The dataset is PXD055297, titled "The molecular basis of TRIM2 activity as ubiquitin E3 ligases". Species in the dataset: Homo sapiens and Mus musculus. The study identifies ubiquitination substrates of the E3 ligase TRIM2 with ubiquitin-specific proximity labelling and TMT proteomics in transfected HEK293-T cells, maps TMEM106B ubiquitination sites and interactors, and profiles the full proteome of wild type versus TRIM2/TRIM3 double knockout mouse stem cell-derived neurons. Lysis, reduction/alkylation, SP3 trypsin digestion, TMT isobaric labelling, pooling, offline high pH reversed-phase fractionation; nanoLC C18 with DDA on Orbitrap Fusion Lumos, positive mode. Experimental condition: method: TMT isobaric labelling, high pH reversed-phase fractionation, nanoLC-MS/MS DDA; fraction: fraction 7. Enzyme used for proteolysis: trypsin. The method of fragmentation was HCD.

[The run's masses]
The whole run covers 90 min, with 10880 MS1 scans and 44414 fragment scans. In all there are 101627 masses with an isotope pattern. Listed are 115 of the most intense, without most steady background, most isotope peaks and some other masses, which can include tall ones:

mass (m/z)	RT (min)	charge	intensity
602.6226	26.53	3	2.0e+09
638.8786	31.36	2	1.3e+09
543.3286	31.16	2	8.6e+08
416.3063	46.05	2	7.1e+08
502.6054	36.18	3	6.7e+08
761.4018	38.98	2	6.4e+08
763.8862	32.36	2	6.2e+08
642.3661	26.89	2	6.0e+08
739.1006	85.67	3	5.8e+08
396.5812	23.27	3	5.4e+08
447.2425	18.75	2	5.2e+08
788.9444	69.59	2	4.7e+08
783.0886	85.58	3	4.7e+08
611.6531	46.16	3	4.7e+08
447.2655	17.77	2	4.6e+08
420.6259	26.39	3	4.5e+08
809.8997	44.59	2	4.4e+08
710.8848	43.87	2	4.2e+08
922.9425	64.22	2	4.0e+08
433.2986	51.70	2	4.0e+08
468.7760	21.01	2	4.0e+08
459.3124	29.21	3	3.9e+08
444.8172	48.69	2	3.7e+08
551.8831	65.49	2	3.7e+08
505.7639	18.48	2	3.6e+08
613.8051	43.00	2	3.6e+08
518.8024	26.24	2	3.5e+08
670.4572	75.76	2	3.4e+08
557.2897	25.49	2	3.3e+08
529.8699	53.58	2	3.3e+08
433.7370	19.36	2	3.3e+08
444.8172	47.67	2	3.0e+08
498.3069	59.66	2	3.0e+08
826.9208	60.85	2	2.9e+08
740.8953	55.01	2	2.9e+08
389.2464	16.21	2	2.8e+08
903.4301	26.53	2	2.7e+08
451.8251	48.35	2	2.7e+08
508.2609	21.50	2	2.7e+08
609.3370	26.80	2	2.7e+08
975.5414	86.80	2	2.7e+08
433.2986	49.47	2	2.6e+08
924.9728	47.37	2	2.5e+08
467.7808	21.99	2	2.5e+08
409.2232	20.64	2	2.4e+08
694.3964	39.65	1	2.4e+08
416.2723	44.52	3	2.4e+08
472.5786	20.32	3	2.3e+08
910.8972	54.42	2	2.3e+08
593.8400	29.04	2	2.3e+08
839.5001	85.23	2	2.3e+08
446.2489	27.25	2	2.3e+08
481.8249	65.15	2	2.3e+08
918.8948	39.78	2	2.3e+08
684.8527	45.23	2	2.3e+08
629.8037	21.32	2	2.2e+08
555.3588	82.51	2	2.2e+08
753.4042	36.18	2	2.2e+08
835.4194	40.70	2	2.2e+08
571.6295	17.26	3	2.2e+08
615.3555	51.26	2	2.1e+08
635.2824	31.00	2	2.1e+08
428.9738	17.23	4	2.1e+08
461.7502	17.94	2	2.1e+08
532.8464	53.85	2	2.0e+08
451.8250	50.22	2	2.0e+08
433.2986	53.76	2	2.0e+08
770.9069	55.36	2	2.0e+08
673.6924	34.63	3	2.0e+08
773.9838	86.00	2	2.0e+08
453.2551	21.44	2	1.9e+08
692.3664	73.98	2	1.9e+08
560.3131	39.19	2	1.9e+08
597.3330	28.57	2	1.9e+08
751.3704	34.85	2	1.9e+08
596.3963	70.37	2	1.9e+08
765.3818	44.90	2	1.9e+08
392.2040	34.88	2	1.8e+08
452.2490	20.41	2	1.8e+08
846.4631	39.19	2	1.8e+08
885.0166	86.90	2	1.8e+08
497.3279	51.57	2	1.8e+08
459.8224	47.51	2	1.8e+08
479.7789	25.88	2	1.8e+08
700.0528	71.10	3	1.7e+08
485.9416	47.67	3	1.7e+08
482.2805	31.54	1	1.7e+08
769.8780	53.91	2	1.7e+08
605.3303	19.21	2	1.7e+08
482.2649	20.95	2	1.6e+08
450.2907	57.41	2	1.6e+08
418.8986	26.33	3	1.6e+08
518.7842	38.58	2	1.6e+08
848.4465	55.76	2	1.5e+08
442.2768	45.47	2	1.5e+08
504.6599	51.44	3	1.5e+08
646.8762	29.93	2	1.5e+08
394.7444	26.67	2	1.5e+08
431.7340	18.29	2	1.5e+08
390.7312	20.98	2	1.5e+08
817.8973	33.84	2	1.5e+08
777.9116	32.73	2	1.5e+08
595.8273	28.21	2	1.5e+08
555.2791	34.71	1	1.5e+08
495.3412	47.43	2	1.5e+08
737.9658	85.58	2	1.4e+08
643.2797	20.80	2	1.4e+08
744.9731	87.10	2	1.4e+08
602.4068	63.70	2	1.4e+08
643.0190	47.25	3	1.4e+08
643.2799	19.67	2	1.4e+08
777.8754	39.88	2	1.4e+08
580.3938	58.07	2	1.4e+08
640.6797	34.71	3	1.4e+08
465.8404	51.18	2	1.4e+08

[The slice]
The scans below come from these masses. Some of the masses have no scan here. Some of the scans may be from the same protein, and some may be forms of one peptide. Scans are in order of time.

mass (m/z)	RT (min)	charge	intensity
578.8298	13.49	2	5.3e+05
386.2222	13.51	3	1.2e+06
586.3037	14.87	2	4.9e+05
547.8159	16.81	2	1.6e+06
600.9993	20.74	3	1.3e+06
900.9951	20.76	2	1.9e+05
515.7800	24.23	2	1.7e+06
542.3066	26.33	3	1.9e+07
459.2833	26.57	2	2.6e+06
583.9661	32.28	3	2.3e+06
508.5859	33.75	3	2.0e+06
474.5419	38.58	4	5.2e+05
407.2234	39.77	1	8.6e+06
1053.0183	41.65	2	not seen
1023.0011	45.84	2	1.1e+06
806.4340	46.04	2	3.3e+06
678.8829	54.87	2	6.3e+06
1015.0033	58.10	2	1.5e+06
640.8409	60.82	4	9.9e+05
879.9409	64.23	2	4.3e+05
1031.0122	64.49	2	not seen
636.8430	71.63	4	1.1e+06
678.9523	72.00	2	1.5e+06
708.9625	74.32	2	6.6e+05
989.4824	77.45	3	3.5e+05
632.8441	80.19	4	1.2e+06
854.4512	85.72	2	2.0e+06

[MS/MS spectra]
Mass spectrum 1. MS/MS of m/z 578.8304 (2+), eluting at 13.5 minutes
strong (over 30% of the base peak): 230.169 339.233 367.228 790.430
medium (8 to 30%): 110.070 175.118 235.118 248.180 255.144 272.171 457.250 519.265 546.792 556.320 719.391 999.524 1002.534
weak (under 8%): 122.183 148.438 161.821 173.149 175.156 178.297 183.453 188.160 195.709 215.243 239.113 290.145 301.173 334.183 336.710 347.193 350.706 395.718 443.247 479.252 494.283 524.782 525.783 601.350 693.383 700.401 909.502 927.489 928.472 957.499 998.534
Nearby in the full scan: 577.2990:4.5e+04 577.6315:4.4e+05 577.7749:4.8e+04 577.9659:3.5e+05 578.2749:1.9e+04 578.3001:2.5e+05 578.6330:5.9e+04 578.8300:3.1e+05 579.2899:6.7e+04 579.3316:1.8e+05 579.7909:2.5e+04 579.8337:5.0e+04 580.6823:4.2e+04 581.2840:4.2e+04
Ion assignments:
110.070  H immonium
175.118  y1
230.169  whole tag
235.118  int. PH
255.144  y2-NH3
272.171  y2
339.233  a1
347.193  y6++
350.706  b4++
367.228  b1
395.718  y7++
443.247  b6++
457.250  y4
519.265  int. PHVAN
556.320  y5
693.383  y6
700.401  b4
790.430  y7
Peptide call: [TMT6plex]-HPHVANPR - high
Source protein: PCI domain-containing protein 2 (Pcid2, Q8BFV2)

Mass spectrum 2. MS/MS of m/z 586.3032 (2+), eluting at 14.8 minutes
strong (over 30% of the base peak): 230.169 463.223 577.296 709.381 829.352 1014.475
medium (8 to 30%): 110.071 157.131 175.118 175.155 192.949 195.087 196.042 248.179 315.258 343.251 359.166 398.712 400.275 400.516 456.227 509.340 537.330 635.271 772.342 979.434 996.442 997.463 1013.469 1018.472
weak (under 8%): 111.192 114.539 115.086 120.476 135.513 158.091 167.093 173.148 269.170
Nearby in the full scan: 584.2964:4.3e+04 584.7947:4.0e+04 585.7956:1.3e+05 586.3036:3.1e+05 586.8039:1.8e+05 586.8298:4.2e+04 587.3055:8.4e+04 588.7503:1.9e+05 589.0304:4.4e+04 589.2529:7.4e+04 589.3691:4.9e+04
Ion assignments:
110.071  H immonium
158.091  y1-NH3
167.093  int. GH-CO
175.118  y1
195.087  int. GH
230.169  whole tag
315.258  a1
343.251  b1
359.166  y3-NH3
398.712  b6++
400.275  b2
463.223  y4
509.340  a3
537.330  b3
577.296  parent-H2O++
635.271  y6
709.381  b5
829.352  y8
Peptide call: [TMT6plex]-LGHGDSNSR - high
Source protein: Probable E3 ubiquitin-protein ligase HERC1 (HERC1, Q15751, Homo sapiens)

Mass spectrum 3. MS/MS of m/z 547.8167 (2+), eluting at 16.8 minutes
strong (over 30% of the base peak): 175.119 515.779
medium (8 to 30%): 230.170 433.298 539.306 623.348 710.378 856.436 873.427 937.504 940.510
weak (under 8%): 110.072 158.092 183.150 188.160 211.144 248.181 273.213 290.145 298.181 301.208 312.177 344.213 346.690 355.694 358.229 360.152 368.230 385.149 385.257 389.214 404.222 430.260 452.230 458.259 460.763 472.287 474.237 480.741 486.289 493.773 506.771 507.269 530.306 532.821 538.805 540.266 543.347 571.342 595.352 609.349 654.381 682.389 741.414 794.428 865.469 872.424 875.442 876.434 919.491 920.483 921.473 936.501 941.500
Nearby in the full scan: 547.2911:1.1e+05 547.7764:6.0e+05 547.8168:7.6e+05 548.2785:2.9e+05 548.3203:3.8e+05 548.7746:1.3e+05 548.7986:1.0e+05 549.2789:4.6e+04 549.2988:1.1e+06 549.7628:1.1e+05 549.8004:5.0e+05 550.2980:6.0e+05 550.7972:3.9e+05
Ion assignments:
110.072  H immonium
158.092  y1-NH3
175.119  y1
230.170  whole tag
273.213  a1
301.208  b1
312.177  b4++
346.690  b5-H2O++
355.694  b5++
358.229  b2
368.230  y3-NH3
385.257  y3
404.222  b6++
460.763  b7++
472.287  y4
486.289  b3
539.306  parent-NH3++
595.352  a4
609.349  y5
623.348  b4
682.389  a5
710.378  b5
794.428  y7
Peptide call: [TMT6plex]-AGQHSPLR - high
Source protein: Sentrin-specific protease 3 (Senp3, Q9EP97)

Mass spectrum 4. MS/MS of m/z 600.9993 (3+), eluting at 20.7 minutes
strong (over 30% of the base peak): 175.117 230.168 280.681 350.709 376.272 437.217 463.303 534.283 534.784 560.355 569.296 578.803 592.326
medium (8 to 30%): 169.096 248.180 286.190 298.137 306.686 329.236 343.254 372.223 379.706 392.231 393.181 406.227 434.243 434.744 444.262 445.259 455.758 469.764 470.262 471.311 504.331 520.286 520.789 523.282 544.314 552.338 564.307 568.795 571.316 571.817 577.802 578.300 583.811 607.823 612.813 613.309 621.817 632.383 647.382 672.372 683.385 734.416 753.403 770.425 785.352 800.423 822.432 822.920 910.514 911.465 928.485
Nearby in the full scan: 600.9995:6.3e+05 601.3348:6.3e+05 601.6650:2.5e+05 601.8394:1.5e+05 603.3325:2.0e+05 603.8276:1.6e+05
Ion assignments:
230.168  whole tag
280.681  y3++
298.137  int. PAE
306.686  b3++
376.272  y1
434.243  b6++
434.744  b6++ M+1
463.303  y2
469.764  b7++
534.283  b8++
534.784  b8++ M+1
560.355  y3
568.795  b9-H2O++
577.802  b9++
647.382  y4
734.416  y5
753.403  b5-NH3
770.425  b5
Peptide call: [TMT6plex]-RPESAPAESSPSK[TMT6plex] - high
Source protein: Son of sevenless homolog 1 (Sos1, Q62245)

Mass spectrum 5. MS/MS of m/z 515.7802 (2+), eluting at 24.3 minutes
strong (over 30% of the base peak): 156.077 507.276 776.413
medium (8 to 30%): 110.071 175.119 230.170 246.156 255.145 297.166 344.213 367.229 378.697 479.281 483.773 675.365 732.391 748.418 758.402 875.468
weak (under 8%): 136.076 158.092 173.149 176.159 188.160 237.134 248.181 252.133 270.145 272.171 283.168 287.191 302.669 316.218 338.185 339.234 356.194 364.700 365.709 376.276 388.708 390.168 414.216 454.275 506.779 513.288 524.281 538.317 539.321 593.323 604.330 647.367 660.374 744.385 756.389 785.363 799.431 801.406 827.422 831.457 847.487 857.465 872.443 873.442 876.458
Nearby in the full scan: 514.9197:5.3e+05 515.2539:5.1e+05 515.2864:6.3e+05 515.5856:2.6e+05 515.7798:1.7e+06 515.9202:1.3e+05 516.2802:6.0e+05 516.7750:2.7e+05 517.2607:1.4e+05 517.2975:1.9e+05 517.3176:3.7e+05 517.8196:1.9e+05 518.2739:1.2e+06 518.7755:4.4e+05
Ion assignments:
110.071  H immonium
136.076  Y immonium
156.077  y1
230.170  whole tag
237.134  y2-H2O
252.133  int. PAT-H2O
255.145  y2
270.145  int. PAT
316.218  a1
338.185  y3-H2O
344.213  b1
356.194  y3
479.281  a2
506.779  parent-H2O++
507.276  b2
524.281  y5
604.330  b3
647.367  a4
675.365  b4
748.418  a5
758.402  b5-H2O
776.413  b5
857.465  b6-H2O
Peptide call: [TMT6plex]-NYPATVH - high
Source protein: Lysine-specific histone demethylase 1A (Kdm1a, Q6ZQ88)

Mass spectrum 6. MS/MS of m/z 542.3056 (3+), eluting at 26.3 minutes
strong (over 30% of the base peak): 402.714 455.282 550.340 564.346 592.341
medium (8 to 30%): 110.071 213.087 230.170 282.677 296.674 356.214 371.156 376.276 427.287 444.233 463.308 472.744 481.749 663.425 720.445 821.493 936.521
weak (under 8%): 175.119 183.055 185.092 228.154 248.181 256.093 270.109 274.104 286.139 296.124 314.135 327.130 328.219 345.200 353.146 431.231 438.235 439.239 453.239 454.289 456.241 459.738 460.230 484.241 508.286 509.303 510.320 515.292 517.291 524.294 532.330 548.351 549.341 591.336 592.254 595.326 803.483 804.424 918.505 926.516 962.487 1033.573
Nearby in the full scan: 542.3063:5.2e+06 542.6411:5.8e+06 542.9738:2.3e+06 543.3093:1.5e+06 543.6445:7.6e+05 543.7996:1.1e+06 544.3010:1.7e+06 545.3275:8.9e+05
Ion assignments: nothing assigned
Peptide call: not identified

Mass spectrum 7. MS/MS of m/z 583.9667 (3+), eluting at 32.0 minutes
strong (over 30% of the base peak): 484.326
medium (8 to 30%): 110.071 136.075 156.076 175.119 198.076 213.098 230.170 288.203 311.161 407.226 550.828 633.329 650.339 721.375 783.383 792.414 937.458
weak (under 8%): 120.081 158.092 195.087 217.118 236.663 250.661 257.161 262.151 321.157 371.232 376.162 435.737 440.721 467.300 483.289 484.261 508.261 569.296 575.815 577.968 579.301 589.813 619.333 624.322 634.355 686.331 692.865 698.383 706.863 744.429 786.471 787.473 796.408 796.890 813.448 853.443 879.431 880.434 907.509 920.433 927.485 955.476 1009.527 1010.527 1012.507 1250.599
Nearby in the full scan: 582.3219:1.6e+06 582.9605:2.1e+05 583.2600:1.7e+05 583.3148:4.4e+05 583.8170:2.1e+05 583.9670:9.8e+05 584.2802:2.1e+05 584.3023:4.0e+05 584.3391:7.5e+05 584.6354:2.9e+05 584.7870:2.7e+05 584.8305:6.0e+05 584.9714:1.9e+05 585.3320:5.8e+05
Ion assignments:
120.081  F immonium
136.075  Y immonium
158.092  y1-NH3
175.119  y1
230.170  whole tag
250.661  b2++
321.157  y2-NH3
407.226  b5++
435.737  b6++
440.721  y7++
483.289  b2-NH3
484.261  b7++
577.968  parent-H2O+++
589.813  b9++
624.322  b10-H2O++
633.329  b10++
686.331  y5
706.863  b11++
783.383  y6
813.448  b5
853.443  b6-NH3
880.434  y7
920.433  y8-NH3
937.458  y8
1250.599  y11
Peptide call: [TMT6plex]-NRPTDGPPNSFYR - high
Source protein: F-box/WD repeat-containing protein 11 (Fbxw11, Q5SRY7)

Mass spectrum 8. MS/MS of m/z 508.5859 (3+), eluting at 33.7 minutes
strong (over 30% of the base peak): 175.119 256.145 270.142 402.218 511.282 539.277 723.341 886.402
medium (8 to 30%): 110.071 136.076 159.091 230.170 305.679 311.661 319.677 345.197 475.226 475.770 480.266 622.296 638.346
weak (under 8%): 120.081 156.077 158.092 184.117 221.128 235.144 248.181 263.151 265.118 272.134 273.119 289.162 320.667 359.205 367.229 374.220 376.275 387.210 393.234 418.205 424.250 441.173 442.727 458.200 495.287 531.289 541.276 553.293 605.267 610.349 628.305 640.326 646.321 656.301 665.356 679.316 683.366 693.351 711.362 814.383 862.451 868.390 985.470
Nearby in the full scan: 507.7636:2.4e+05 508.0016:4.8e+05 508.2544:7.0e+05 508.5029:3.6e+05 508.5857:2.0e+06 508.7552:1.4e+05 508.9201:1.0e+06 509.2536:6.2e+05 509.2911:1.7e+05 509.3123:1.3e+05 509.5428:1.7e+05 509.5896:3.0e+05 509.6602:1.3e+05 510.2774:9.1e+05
Ion assignments:
110.071  H immonium
120.081  F immonium
136.076  Y immonium
158.092  y1-NH3
175.119  y1
230.170  whole tag
265.118  int. YT
270.142  b3++
272.134  y2-H2O
273.119  y2-NH3
319.677  b4++
345.197  b1
374.220  a2
402.218  b2
418.205  y3
442.727  b6-H2O++
458.200  y4-NH3
475.226  y4
511.282  a3
539.277  b3
605.267  y5-NH3
610.349  a4
622.296  y5
638.346  b4
723.341  y6
868.390  y7-H2O
886.402  y7
985.470  y8
Peptide call: [TMT6plex]-DGHVYTFGQDR - high
Source protein: Probable E3 ubiquitin-protein ligase HERC1 (HERC1, Q15751, Homo sapiens)

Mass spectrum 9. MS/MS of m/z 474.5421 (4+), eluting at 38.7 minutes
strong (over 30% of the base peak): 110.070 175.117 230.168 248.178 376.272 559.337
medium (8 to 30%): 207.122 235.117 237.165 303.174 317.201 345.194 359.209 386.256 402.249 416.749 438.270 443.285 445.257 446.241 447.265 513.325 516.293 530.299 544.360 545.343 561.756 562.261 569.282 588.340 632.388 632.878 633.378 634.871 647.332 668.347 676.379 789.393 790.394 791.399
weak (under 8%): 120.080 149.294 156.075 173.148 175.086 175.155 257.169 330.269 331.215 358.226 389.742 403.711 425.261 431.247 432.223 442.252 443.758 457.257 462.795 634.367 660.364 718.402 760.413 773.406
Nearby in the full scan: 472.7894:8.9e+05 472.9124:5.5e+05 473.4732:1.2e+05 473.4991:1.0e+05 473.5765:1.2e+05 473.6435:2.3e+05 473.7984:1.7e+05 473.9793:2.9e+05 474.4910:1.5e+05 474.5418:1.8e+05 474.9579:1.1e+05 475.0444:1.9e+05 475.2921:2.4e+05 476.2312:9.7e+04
Ion assignments:
110.070  H immonium
230.168  whole tag
237.165  y2++
317.201  b1
376.272  y1
389.742  y5++
445.257  b3
516.293  b4
544.360  y3
559.337  b7++
647.332  b5
760.413  b6
Peptide call: [TMT6plex]-SAGAMLK[TMT6plex]PHAPK[TMT6plex] - fairly high
Source protein: Proteasome adapter and scaffold protein ECM29 (Ecpas, Q6PDI5)

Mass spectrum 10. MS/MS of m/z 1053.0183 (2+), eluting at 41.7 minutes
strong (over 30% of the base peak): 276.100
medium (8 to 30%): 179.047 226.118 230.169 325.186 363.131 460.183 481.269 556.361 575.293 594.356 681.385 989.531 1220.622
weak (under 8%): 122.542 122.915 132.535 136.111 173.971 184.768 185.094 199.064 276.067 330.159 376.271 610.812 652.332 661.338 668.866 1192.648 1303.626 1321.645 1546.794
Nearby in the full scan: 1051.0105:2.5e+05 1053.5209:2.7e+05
Ion assignments:
179.047  y1
226.118  int. PQ
230.169  whole tag
276.100  y2
325.186  int. PQV
363.131  y3
460.183  y4
481.269  b2
575.293  b9++
594.356  b3
610.812  b10++
652.332  b11-H2O++
661.338  b11++
681.385  b4
1220.622  b10
1321.645  b11
1546.794  b13
Peptide call: [TMT6plex]-NHLSPQEGGATPQVPSPC[Carbamidomethyl] - high
Source protein: Sentrin-specific protease 3 (Senp3, Q9EP97)

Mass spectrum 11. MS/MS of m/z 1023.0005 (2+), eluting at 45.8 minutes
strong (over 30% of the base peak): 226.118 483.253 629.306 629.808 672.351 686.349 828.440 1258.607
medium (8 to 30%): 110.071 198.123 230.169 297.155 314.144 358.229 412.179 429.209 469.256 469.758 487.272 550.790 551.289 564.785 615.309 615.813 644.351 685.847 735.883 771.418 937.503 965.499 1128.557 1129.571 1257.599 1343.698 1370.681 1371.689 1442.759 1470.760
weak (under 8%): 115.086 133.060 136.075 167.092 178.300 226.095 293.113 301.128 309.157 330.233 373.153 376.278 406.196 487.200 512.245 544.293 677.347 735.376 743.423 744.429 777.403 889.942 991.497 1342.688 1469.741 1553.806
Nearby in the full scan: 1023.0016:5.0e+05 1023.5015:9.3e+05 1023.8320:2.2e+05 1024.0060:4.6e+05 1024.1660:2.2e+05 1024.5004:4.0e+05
Ion assignments:
110.071  H immonium
133.060  y1
136.075  Y immonium
198.123  int. PQ-CO
226.118  int. PQ
230.169  whole tag
293.113  int. YE
297.155  int. PQA
301.128  int. HY
314.144  y3-H2O
330.233  a1
358.229  b1
373.153  int. M[Oxidation]PQ
406.196  int. YEL
412.179  y4-NH3
429.209  y4
469.256  b2-H2O
487.272  b2
512.245  y5-CH4SO
544.293  b3
564.785  b8++
629.306  b9++
644.351  a4
672.351  b4
685.847  b10++
735.376  b11++
743.423  a5
771.418  b5
828.440  b6
937.503  a7
965.499  b7
1128.557  b8
1257.599  b9
1342.688  a10
1343.698  a10 M+1
1370.681  b10
1371.689  b10 M+1
Peptide call: [TMT6plex]-QEGQVGHYELVM[Oxidation]PQAN - high
Source protein: NF-kappa-B-repressing factor (Nkrf, Q8BY02)

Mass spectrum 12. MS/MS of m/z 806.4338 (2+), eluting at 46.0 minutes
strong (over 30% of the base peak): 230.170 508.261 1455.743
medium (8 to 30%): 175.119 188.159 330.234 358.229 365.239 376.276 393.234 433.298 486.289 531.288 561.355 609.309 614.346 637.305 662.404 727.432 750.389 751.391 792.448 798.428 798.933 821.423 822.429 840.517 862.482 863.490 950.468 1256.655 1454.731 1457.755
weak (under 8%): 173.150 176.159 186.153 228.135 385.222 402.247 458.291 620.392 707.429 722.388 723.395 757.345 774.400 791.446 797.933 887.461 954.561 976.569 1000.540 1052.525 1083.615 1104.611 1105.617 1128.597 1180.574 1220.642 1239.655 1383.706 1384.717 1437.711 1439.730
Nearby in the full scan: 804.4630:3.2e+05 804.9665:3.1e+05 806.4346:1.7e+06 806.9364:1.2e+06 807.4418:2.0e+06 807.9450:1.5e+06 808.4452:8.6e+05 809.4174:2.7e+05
Ion assignments:
230.170  whole tag
365.239  a1
376.276  y1
393.234  b1
433.298  y2
508.261  b2
561.355  y3
609.309  a3
637.305  b3
662.404  y4
722.388  a4
750.389  b4
791.446  y5
821.423  b5
862.482  y6
950.468  b6
1104.611  y8
1105.617  y8 M+1
Peptide call: [TMT6plex]-YDELAETQGK[TMT6plex] - high
Source protein: Lysine-specific histone demethylase 1A (Kdm1a, Q6ZQ88)

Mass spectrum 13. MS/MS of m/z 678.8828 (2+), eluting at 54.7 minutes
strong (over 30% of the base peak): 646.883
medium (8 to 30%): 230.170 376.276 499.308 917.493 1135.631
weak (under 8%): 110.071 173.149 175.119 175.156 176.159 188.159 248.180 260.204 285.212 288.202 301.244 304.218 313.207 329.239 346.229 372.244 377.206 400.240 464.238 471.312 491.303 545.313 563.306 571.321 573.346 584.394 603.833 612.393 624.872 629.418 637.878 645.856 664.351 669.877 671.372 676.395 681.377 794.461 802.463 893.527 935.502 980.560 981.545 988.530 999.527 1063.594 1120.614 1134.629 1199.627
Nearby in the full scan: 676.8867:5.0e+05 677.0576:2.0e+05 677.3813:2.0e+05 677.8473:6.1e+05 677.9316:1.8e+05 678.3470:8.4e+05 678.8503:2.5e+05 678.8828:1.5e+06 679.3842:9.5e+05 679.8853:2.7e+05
Ion assignments:
230.170  whole tag
376.276  y1
377.206  b1
400.240  b2-CH4SO
464.238  b2
491.303  y2
499.308  b3-CH4SO
563.306  b3
612.393  b4-CH4SO
646.883  parent-CH4SO++
664.351  y3-NH3
669.877  parent-H2O++
676.395  b4
681.377  y3
794.461  y4
802.463  b5-CH4SO
893.527  y5
917.493  b6-CH4SO
980.560  y6
Peptide call: [TMT6plex]-M[Oxidation]SVIW[Trp->Kynurenin]DK[TMT6plex] - fairly high
Source protein: Dihydropyrimidinase-related protein 3 (Dpysl3, Q62188) (or a close relative)

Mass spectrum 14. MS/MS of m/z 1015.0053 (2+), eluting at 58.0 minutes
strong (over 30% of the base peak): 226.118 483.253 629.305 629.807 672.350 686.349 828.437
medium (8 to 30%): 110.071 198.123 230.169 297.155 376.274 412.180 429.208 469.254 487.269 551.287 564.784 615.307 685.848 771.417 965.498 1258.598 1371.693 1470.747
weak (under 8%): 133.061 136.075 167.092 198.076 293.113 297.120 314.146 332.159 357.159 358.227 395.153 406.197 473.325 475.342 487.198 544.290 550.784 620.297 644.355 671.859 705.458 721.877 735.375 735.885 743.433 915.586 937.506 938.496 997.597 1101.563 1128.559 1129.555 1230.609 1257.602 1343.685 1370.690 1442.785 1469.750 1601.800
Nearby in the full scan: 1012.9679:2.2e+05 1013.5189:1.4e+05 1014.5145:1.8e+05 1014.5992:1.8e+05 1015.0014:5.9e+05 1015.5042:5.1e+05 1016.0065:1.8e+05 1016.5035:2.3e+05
Compared with scan 11, this peptide measures about 15.99 Da lighter. The peaks in common include scan 11's b8++, b9, b9++, b10, b10++, b11++, y1 and y4.
Ion assignments:
110.071  H immonium
133.061  y1
136.075  Y immonium
198.123  int. PQ-CO
226.118  int. PQ
230.169  whole tag
293.113  int. YE
297.155  int. PQA
314.146  y3-H2O
332.159  y3
357.159  int. MPQ
358.227  b1
406.197  int. YEL
412.180  y4-NH3
429.208  y4
469.254  b2-H2O
487.269  b2
544.290  b3
564.784  b8++
620.297  b9-H2O++
629.305  b9++
629.807  b9++ M+1
644.355  a4
672.350  b4
685.848  b10++
735.375  b11++
771.417  b5
828.437  b6
937.506  a7
965.498  b7
1128.559  b8
1129.555  b8 M+1
1257.602  b9
1258.598  y11
1370.690  b10
1469.750  b11
Peptide call: [TMT6plex]-QEGQVGHYELVMPQAN - high
Source protein: NF-kappa-B-repressing factor (Nkrf, Q8BY02)

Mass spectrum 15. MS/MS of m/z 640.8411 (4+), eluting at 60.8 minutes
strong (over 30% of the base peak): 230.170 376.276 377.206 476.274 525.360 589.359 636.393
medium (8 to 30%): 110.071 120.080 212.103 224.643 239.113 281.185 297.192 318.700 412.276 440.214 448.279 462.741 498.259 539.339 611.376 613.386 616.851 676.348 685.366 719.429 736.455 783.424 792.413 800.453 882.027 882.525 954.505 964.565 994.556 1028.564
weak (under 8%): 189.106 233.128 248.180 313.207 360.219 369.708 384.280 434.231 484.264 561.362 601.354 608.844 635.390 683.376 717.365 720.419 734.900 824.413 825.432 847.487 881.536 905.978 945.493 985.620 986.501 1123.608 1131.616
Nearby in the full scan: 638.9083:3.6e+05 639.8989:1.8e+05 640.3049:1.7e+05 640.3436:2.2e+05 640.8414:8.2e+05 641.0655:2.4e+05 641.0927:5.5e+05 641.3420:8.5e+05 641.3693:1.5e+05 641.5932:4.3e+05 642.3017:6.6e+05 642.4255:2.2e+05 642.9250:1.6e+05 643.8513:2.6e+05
Ion assignments:
110.071  H immonium
120.080  F immonium
212.103  int. PGG
230.170  whole tag
239.113  int. HT
318.700  y3++
376.276  y1
377.206  b1
412.276  b2-CH4SO
440.214  int. PGGID
448.279  a2
476.274  b2
525.360  b3-CH4SO
539.339  y2
561.362  a3
589.359  b3
636.393  y3
683.376  b11++
685.366  y9-CH4SO++
717.365  y9++
719.429  y4-CH4SO
736.455  b6-CH4SO
783.424  y4
792.413  y11-CH4SO++
800.453  b6
824.413  y11++
825.432  b13++
847.487  y5-CH4SO
954.505  y15-CH4SO++
964.565  b8-CH4SO
986.501  y15++
994.556  y6-CH4SO
1028.564  b8
1131.616  y7-CH4SO
Peptide call: [TMT6plex]-M[Oxidation]VIPGGIDVHTHFQM[Oxidation]PYK[TMT6plex] - high
Source protein: Dihydropyrimidinase-related protein 3 (Dpysl3, Q62188)

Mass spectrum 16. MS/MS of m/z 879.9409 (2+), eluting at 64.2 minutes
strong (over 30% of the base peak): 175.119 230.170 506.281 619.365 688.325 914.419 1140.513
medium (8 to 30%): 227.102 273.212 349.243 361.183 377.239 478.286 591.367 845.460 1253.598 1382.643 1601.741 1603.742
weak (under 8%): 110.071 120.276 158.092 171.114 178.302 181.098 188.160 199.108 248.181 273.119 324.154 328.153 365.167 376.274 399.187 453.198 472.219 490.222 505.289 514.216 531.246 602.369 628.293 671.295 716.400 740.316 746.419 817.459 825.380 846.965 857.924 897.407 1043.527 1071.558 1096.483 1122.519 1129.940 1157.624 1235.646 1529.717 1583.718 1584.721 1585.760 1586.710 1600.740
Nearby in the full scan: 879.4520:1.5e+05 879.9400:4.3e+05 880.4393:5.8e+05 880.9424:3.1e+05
Ion assignments:
158.092  y1-NH3
171.114  int. PT-CO
175.119  y1
181.098  int. PT-H2O
199.108  int. PT
227.102  int. PE
230.170  whole tag
273.119  y2-NH3
324.154  int. PEP
328.153  int. EPT
349.243  a1
361.183  y3
377.239  b1
399.187  int. PTEA
453.198  int. PEPE
472.219  y4-H2O
478.286  a2
490.222  y4
506.281  b2
514.216  int. PTEAD
591.367  a3
619.365  b3
671.295  y6-NH3
688.325  y6
845.460  b5
914.419  y8
1071.558  b7
1140.513  y10
1253.598  y11
1382.643  y12
Peptide call: [TMT6plex]-FEIPEPEPTEADR - high
Source protein: Son of sevenless homolog 1 (Sos1, Q62245)

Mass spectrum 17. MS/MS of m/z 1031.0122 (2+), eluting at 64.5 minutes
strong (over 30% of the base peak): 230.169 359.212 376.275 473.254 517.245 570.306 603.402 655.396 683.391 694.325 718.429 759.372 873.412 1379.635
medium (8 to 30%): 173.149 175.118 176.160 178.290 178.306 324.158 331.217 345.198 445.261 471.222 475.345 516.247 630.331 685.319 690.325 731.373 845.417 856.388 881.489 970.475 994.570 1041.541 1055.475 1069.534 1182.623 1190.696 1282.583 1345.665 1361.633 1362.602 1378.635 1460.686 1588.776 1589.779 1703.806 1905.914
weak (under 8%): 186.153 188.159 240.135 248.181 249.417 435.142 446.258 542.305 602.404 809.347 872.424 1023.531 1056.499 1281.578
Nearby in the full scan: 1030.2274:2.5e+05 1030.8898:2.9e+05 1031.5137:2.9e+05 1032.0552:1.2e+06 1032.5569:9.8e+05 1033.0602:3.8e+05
Ion assignments:
175.118  y1
230.169  whole tag
331.217  a1
359.212  b1
445.261  a2
471.222  int. PPEF
473.254  b2
542.305  a3
570.306  b3
655.396  a4
683.391  b4
685.319  int. PPEFVD
694.325  y5
809.347  y6
1281.578  y10
1378.635  y11
1588.776  y13
Peptide call: [TMT6plex]-ENPLPPEFVDYNNQR - high
Source protein: Tudor domain-containing protein 3 (Tdrd3, Q91W18)

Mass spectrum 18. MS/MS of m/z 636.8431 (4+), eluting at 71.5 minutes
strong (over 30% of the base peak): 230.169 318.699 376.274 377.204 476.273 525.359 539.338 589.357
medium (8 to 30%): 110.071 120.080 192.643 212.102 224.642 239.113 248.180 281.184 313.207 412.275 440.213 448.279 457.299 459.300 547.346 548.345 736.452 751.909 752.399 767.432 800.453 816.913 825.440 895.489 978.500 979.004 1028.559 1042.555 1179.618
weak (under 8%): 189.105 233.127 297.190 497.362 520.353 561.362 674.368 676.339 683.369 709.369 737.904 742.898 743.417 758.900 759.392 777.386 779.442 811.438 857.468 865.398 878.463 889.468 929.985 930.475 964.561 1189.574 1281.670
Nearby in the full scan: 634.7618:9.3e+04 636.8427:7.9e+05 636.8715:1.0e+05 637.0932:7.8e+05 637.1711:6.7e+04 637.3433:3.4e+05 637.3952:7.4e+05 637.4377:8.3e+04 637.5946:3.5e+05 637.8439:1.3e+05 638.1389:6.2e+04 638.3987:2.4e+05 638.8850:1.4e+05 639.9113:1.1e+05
Relative to scan 15, the neutral mass is about 15.99 Da lighter. Shared peaks include scan 15's b3, b6, b8, b11++, b13++, y1, y2 and y3++. Moved by the same mass, divided by the ion's charge: scan 15's y4 to 767.432, y9++ to 709.369, y15++ to 978.500.
Ion assignments:
110.071  H immonium
120.080  F immonium
212.102  int. PGG
230.169  whole tag
239.113  int. HT
318.699  y3++
376.274  y1
377.204  b1
412.275  b2-CH4SO
440.213  int. PGGID
448.279  a2
476.273  b2
525.359  b3-CH4SO
539.338  y2
561.362  a3
589.357  b3
674.368  b11-H2O++
683.369  b11++
709.369  y9++
736.452  b6-CH4SO
742.898  b12-H2O++
751.909  b12++
758.900  y10++
767.432  y4
800.453  b6
825.440  b13++
878.463  y5-NH3
889.468  b14++
895.489  y5
929.985  y14++
964.561  b8-CH4SO
978.500  y15++
979.004  y15++ M+1
1028.559  b8
1042.555  y6
1179.618  y7
Peptide call: [TMT6plex]-M[Oxidation]VIPGGIDVHTHFQMPYK[TMT6plex] - high
Source protein: Dihydropyrimidinase-related protein 3 (Dpysl3, Q62188)

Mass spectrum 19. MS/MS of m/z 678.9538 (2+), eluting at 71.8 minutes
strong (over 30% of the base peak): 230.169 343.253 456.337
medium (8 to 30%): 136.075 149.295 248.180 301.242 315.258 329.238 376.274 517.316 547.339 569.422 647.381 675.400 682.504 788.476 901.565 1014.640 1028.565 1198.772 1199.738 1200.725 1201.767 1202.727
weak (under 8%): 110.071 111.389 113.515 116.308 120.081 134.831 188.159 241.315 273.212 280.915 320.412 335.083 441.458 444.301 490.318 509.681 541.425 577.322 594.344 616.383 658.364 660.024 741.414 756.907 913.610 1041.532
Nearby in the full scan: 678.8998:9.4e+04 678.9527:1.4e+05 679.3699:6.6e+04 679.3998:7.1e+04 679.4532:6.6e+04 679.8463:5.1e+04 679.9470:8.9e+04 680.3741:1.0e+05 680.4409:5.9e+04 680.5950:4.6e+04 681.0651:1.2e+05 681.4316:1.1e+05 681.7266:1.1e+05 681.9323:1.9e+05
Ion assignments:
230.169  whole tag
315.258  a1
343.253  b1
376.274  y1
456.337  b2
490.318  y2
541.425  a3
547.339  y3
569.422  b3
658.364  y4-NH3
675.400  y4
682.504  b4
788.476  y5
901.565  y6
1014.640  y7
Peptide call: [TMT6plex]-ILILQGNK[TMT6plex] - high
Source protein: WD repeat-containing protein 3 (Wdr3, Q8BHB4)

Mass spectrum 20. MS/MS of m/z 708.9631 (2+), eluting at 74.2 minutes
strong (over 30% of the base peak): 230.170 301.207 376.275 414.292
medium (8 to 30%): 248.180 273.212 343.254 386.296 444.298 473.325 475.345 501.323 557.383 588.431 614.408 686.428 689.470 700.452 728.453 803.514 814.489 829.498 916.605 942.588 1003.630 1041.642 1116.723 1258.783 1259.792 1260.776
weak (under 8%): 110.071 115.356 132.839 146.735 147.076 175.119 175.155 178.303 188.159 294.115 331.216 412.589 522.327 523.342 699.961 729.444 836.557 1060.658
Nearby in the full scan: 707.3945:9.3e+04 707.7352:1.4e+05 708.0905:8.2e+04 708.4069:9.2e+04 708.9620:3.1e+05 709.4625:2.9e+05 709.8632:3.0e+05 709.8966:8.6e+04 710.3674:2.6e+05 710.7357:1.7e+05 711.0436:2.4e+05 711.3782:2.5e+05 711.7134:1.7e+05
Ion assignments:
230.170  whole tag
273.212  a1
301.207  b1
376.275  y1
386.296  a2
414.292  b2
473.325  a3
475.345  y2
501.323  b3
588.431  y3
614.408  b4
689.470  y4
699.961  parent-H2O++
700.452  parent-NH3++
728.453  b5
803.514  y5
829.498  b6
916.605  y6
942.588  b7
1003.630  y7
1041.642  b8
1116.723  y8
Peptide call: [TMT6plex]-ALSINTLVK[TMT6plex] - high
Source protein: Proteasome adapter and scaffold protein ECM29 (Ecpas, Q6PDI5)

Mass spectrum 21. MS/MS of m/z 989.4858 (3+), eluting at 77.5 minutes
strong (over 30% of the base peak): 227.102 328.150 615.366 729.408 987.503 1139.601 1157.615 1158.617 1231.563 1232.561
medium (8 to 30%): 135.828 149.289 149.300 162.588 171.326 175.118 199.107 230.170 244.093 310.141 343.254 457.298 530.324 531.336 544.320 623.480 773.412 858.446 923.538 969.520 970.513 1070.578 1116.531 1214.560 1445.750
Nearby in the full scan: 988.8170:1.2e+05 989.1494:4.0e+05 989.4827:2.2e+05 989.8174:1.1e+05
Ion assignments:
175.118  y1
199.107  int. PE-CO
227.102  int. PE
230.170  whole tag
244.093  int. NE
310.141  int. PET-H2O
328.150  int. PET
343.254  b1
457.298  b2
530.324  y4
544.320  b3
615.366  b4
729.408  b5
773.412  y6
858.446  b6
969.520  y8-H2O
970.513  y8-NH3
987.503  b7
1070.578  y9-CH4SO
1116.531  b8
1157.615  y10-CH4SO
1158.617  y10-CH4SO M+1
1231.563  b9
1232.561  b9 M+1
Peptide call: [TMT6plex]-LNSANEEEDPETSVSM[Oxidation]TLQDEILR with an M+1 precursor - fairly high
Source protein: WD repeat-containing protein 3 (Wdr3, Q8BHB4)

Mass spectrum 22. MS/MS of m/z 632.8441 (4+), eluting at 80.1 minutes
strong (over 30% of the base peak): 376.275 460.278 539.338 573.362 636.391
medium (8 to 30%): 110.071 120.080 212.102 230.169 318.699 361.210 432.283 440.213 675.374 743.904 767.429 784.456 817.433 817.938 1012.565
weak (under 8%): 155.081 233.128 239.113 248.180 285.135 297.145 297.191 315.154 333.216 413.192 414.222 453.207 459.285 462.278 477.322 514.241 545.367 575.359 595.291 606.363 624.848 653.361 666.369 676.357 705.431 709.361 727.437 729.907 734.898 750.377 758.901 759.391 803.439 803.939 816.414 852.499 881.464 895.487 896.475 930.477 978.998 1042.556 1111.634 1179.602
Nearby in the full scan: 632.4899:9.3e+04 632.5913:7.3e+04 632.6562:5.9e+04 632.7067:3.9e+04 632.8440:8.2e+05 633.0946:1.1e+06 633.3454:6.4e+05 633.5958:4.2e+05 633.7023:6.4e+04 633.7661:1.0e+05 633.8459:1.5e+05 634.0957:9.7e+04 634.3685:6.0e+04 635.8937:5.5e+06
Against scan 18, the neutral mass is about 16.00 Da lighter. The peaks in common include that scan's y1, y2, y3++, y4, y5, y6, y9++ and y10++. Moved by the same mass: scan 18's b1 to 361.210, b2 to 460.278, b3 to 573.362, b6 to 784.456, b8 to 1012.565.
Ion assignments:
110.071  H immonium
120.080  F immonium
155.081  int. PG
212.102  int. PGG
230.169  whole tag
239.113  int. HT
285.135  int. HF
318.699  y3++
333.216  a1
361.210  b1
376.275  y1
413.192  int. HFQ
432.283  a2
440.213  int. PGGID
453.207  int. DVHT
460.278  b2
514.241  int. THFQ
539.338  y2
545.367  a3
573.362  b3
624.848  b10++
636.391  y3
666.369  b11-H2O++
675.374  b11++
709.361  y9++
727.437  b5
734.898  b12-H2O++
743.904  b12++
750.377  y10-NH3++
758.901  y10++
767.429  y4
784.456  b6
816.414  y11++
817.433  b13++
817.938  b13++ M+1
881.464  b14++
895.487  y5
1012.565  b8
1042.556  y6
1111.634  b9
Peptide call: [TMT6plex]-MVIPGGIDVHTHFQMPYK[TMT6plex] - high
Source protein: Dihydropyrimidinase-related protein 3 (Dpysl3, Q62188)

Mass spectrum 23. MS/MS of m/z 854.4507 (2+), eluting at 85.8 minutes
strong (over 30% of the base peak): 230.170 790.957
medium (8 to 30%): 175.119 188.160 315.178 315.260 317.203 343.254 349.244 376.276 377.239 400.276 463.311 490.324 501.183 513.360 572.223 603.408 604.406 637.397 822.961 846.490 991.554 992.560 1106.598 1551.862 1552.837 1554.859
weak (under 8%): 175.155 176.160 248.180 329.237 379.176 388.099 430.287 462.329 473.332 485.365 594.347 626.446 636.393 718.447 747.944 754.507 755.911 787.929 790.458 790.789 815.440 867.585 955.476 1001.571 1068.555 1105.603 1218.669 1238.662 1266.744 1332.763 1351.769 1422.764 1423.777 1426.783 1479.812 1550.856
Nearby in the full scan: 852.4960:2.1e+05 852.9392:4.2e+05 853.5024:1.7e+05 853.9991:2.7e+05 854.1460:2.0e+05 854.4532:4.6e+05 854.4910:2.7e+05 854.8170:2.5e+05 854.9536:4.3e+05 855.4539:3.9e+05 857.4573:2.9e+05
Ion assignments:
175.119  y1
230.170  whole tag
315.178  y3-CH4SO
315.260  a1
343.254  b1
379.176  y3
400.276  b2
485.365  a3
513.360  b3
626.446  b4
754.507  b6
867.585  b7
Peptide call: [TMT6plex]-LGLLGALM[Oxidation]AEDGM[Oxidation]R - fairly high
Source protein: Sentrin-specific protease 3 (Senp3, Q9EP97)

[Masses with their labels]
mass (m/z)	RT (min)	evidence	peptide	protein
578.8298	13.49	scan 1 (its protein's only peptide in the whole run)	[TMT6plex]-HPHVANPR	Pcid2 (rests on one peptide)
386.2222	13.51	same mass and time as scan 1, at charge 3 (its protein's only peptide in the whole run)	[TMT6plex]-HPHVANPR	Pcid2 (rests on one peptide)
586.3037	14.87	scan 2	[TMT6plex]-LGHGDSNSR	HERC1
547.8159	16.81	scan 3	[TMT6plex]-AGQHSPLR	Senp3
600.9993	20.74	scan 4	[TMT6plex]-RPESAPAESSPSK[TMT6plex]	Sos1
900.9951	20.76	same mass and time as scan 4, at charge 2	[TMT6plex]-RPESAPAESSPSK[TMT6plex]	Sos1
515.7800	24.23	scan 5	[TMT6plex]-NYPATVH	Kdm1a
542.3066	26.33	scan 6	unknown	-
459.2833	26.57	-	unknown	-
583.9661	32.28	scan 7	[TMT6plex]-NRPTDGPPNSFYR	Fbxw11
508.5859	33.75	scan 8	[TMT6plex]-DGHVYTFGQDR	HERC1
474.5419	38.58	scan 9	[TMT6plex]-SAGAMLK[TMT6plex]PHAPK[TMT6plex]	Ecpas
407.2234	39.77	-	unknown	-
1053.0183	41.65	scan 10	[TMT6plex]-NHLSPQEGGATPQVPSPC[Carbamidomethyl]	Senp3
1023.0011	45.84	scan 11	[TMT6plex]-QEGQVGHYELVM[Oxidation]PQAN	Nkrf
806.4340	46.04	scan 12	[TMT6plex]-YDELAETQGK[TMT6plex]	Kdm1a
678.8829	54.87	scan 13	[TMT6plex]-M[Oxidation]SVIW[Trp->Kynurenin]DK[TMT6plex]	Dpysl3 (or a close relative)
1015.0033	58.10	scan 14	[TMT6plex]-QEGQVGHYELVMPQAN	Nkrf
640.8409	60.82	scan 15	[TMT6plex]-M[Oxidation]VIPGGIDVHTHFQM[Oxidation]PYK[TMT6plex]	Dpysl3
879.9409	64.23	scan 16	[TMT6plex]-FEIPEPEPTEADR	Sos1
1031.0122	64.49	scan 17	[TMT6plex]-ENPLPPEFVDYNNQR	Tdrd3
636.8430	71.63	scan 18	[TMT6plex]-M[Oxidation]VIPGGIDVHTHFQMPYK[TMT6plex]	Dpysl3
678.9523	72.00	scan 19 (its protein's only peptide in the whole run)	[TMT6plex]-ILILQGNK[TMT6plex]	Wdr3 (rests on one peptide)
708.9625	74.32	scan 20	[TMT6plex]-ALSINTLVK[TMT6plex]	Ecpas
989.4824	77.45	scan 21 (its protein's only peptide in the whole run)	[TMT6plex]-LNSANEEEDPETSVSM[Oxidation]TLQDEILR with an M+1 precursor	Wdr3 (rests on one peptide)
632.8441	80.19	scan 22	[TMT6plex]-MVIPGGIDVHTHFQMPYK[TMT6plex]	Dpysl3
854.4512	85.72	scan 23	[TMT6plex]-LGLLGALM[Oxidation]AEDGM[Oxidation]R	Senp3

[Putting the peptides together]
- Scans 2 and 8: 2 peptides of Probable E3 ubiquitin-protein ligase HERC1 (HERC1, Q15751, Homo sapiens). These scans cover residues 543-551 and 4257-4267 of its 4861 residues.
- Scans 3, 10 and 23: 3 peptides of Sentrin-specific protease 3 (Senp3, Q9EP97). These scans cover residues 160-177, 191-204 and 297-304 of its 568 residues.
- Scans 4 and 16: 2 peptides of Son of sevenless homolog 1 (Sos1, Q62245). These scans cover residues 648-660 and 1144-1156 of its 1319 residues.
- Scans 5 and 12: 2 peptides of Lysine-specific histone demethylase 1A (Kdm1a, Q6ZQ88). These scans cover residues 495-504 and 807-813 of its 853 residues.
- Scans 9 and 20: 2 peptides of Proteasome adapter and scaffold protein ECM29 (Ecpas, Q6PDI5). These scans cover residues 1267-1275 and 1279-1290 of its 1840 residues.
- Scans 13, 15, 18 and 22: 2 peptides of Dihydropyrimidinase-related protein 3 (Dpysl3, Q62188). These scans cover residues 64-81 and 362-368 of its 570 residues. 1 of the peptides could also come from a close relative.
- Scans 19 and 21: 2 peptides of WD repeat-containing protein 3 (Wdr3, Q8BHB4). These scans cover residues 58-65 and 331-354 of its 942 residues.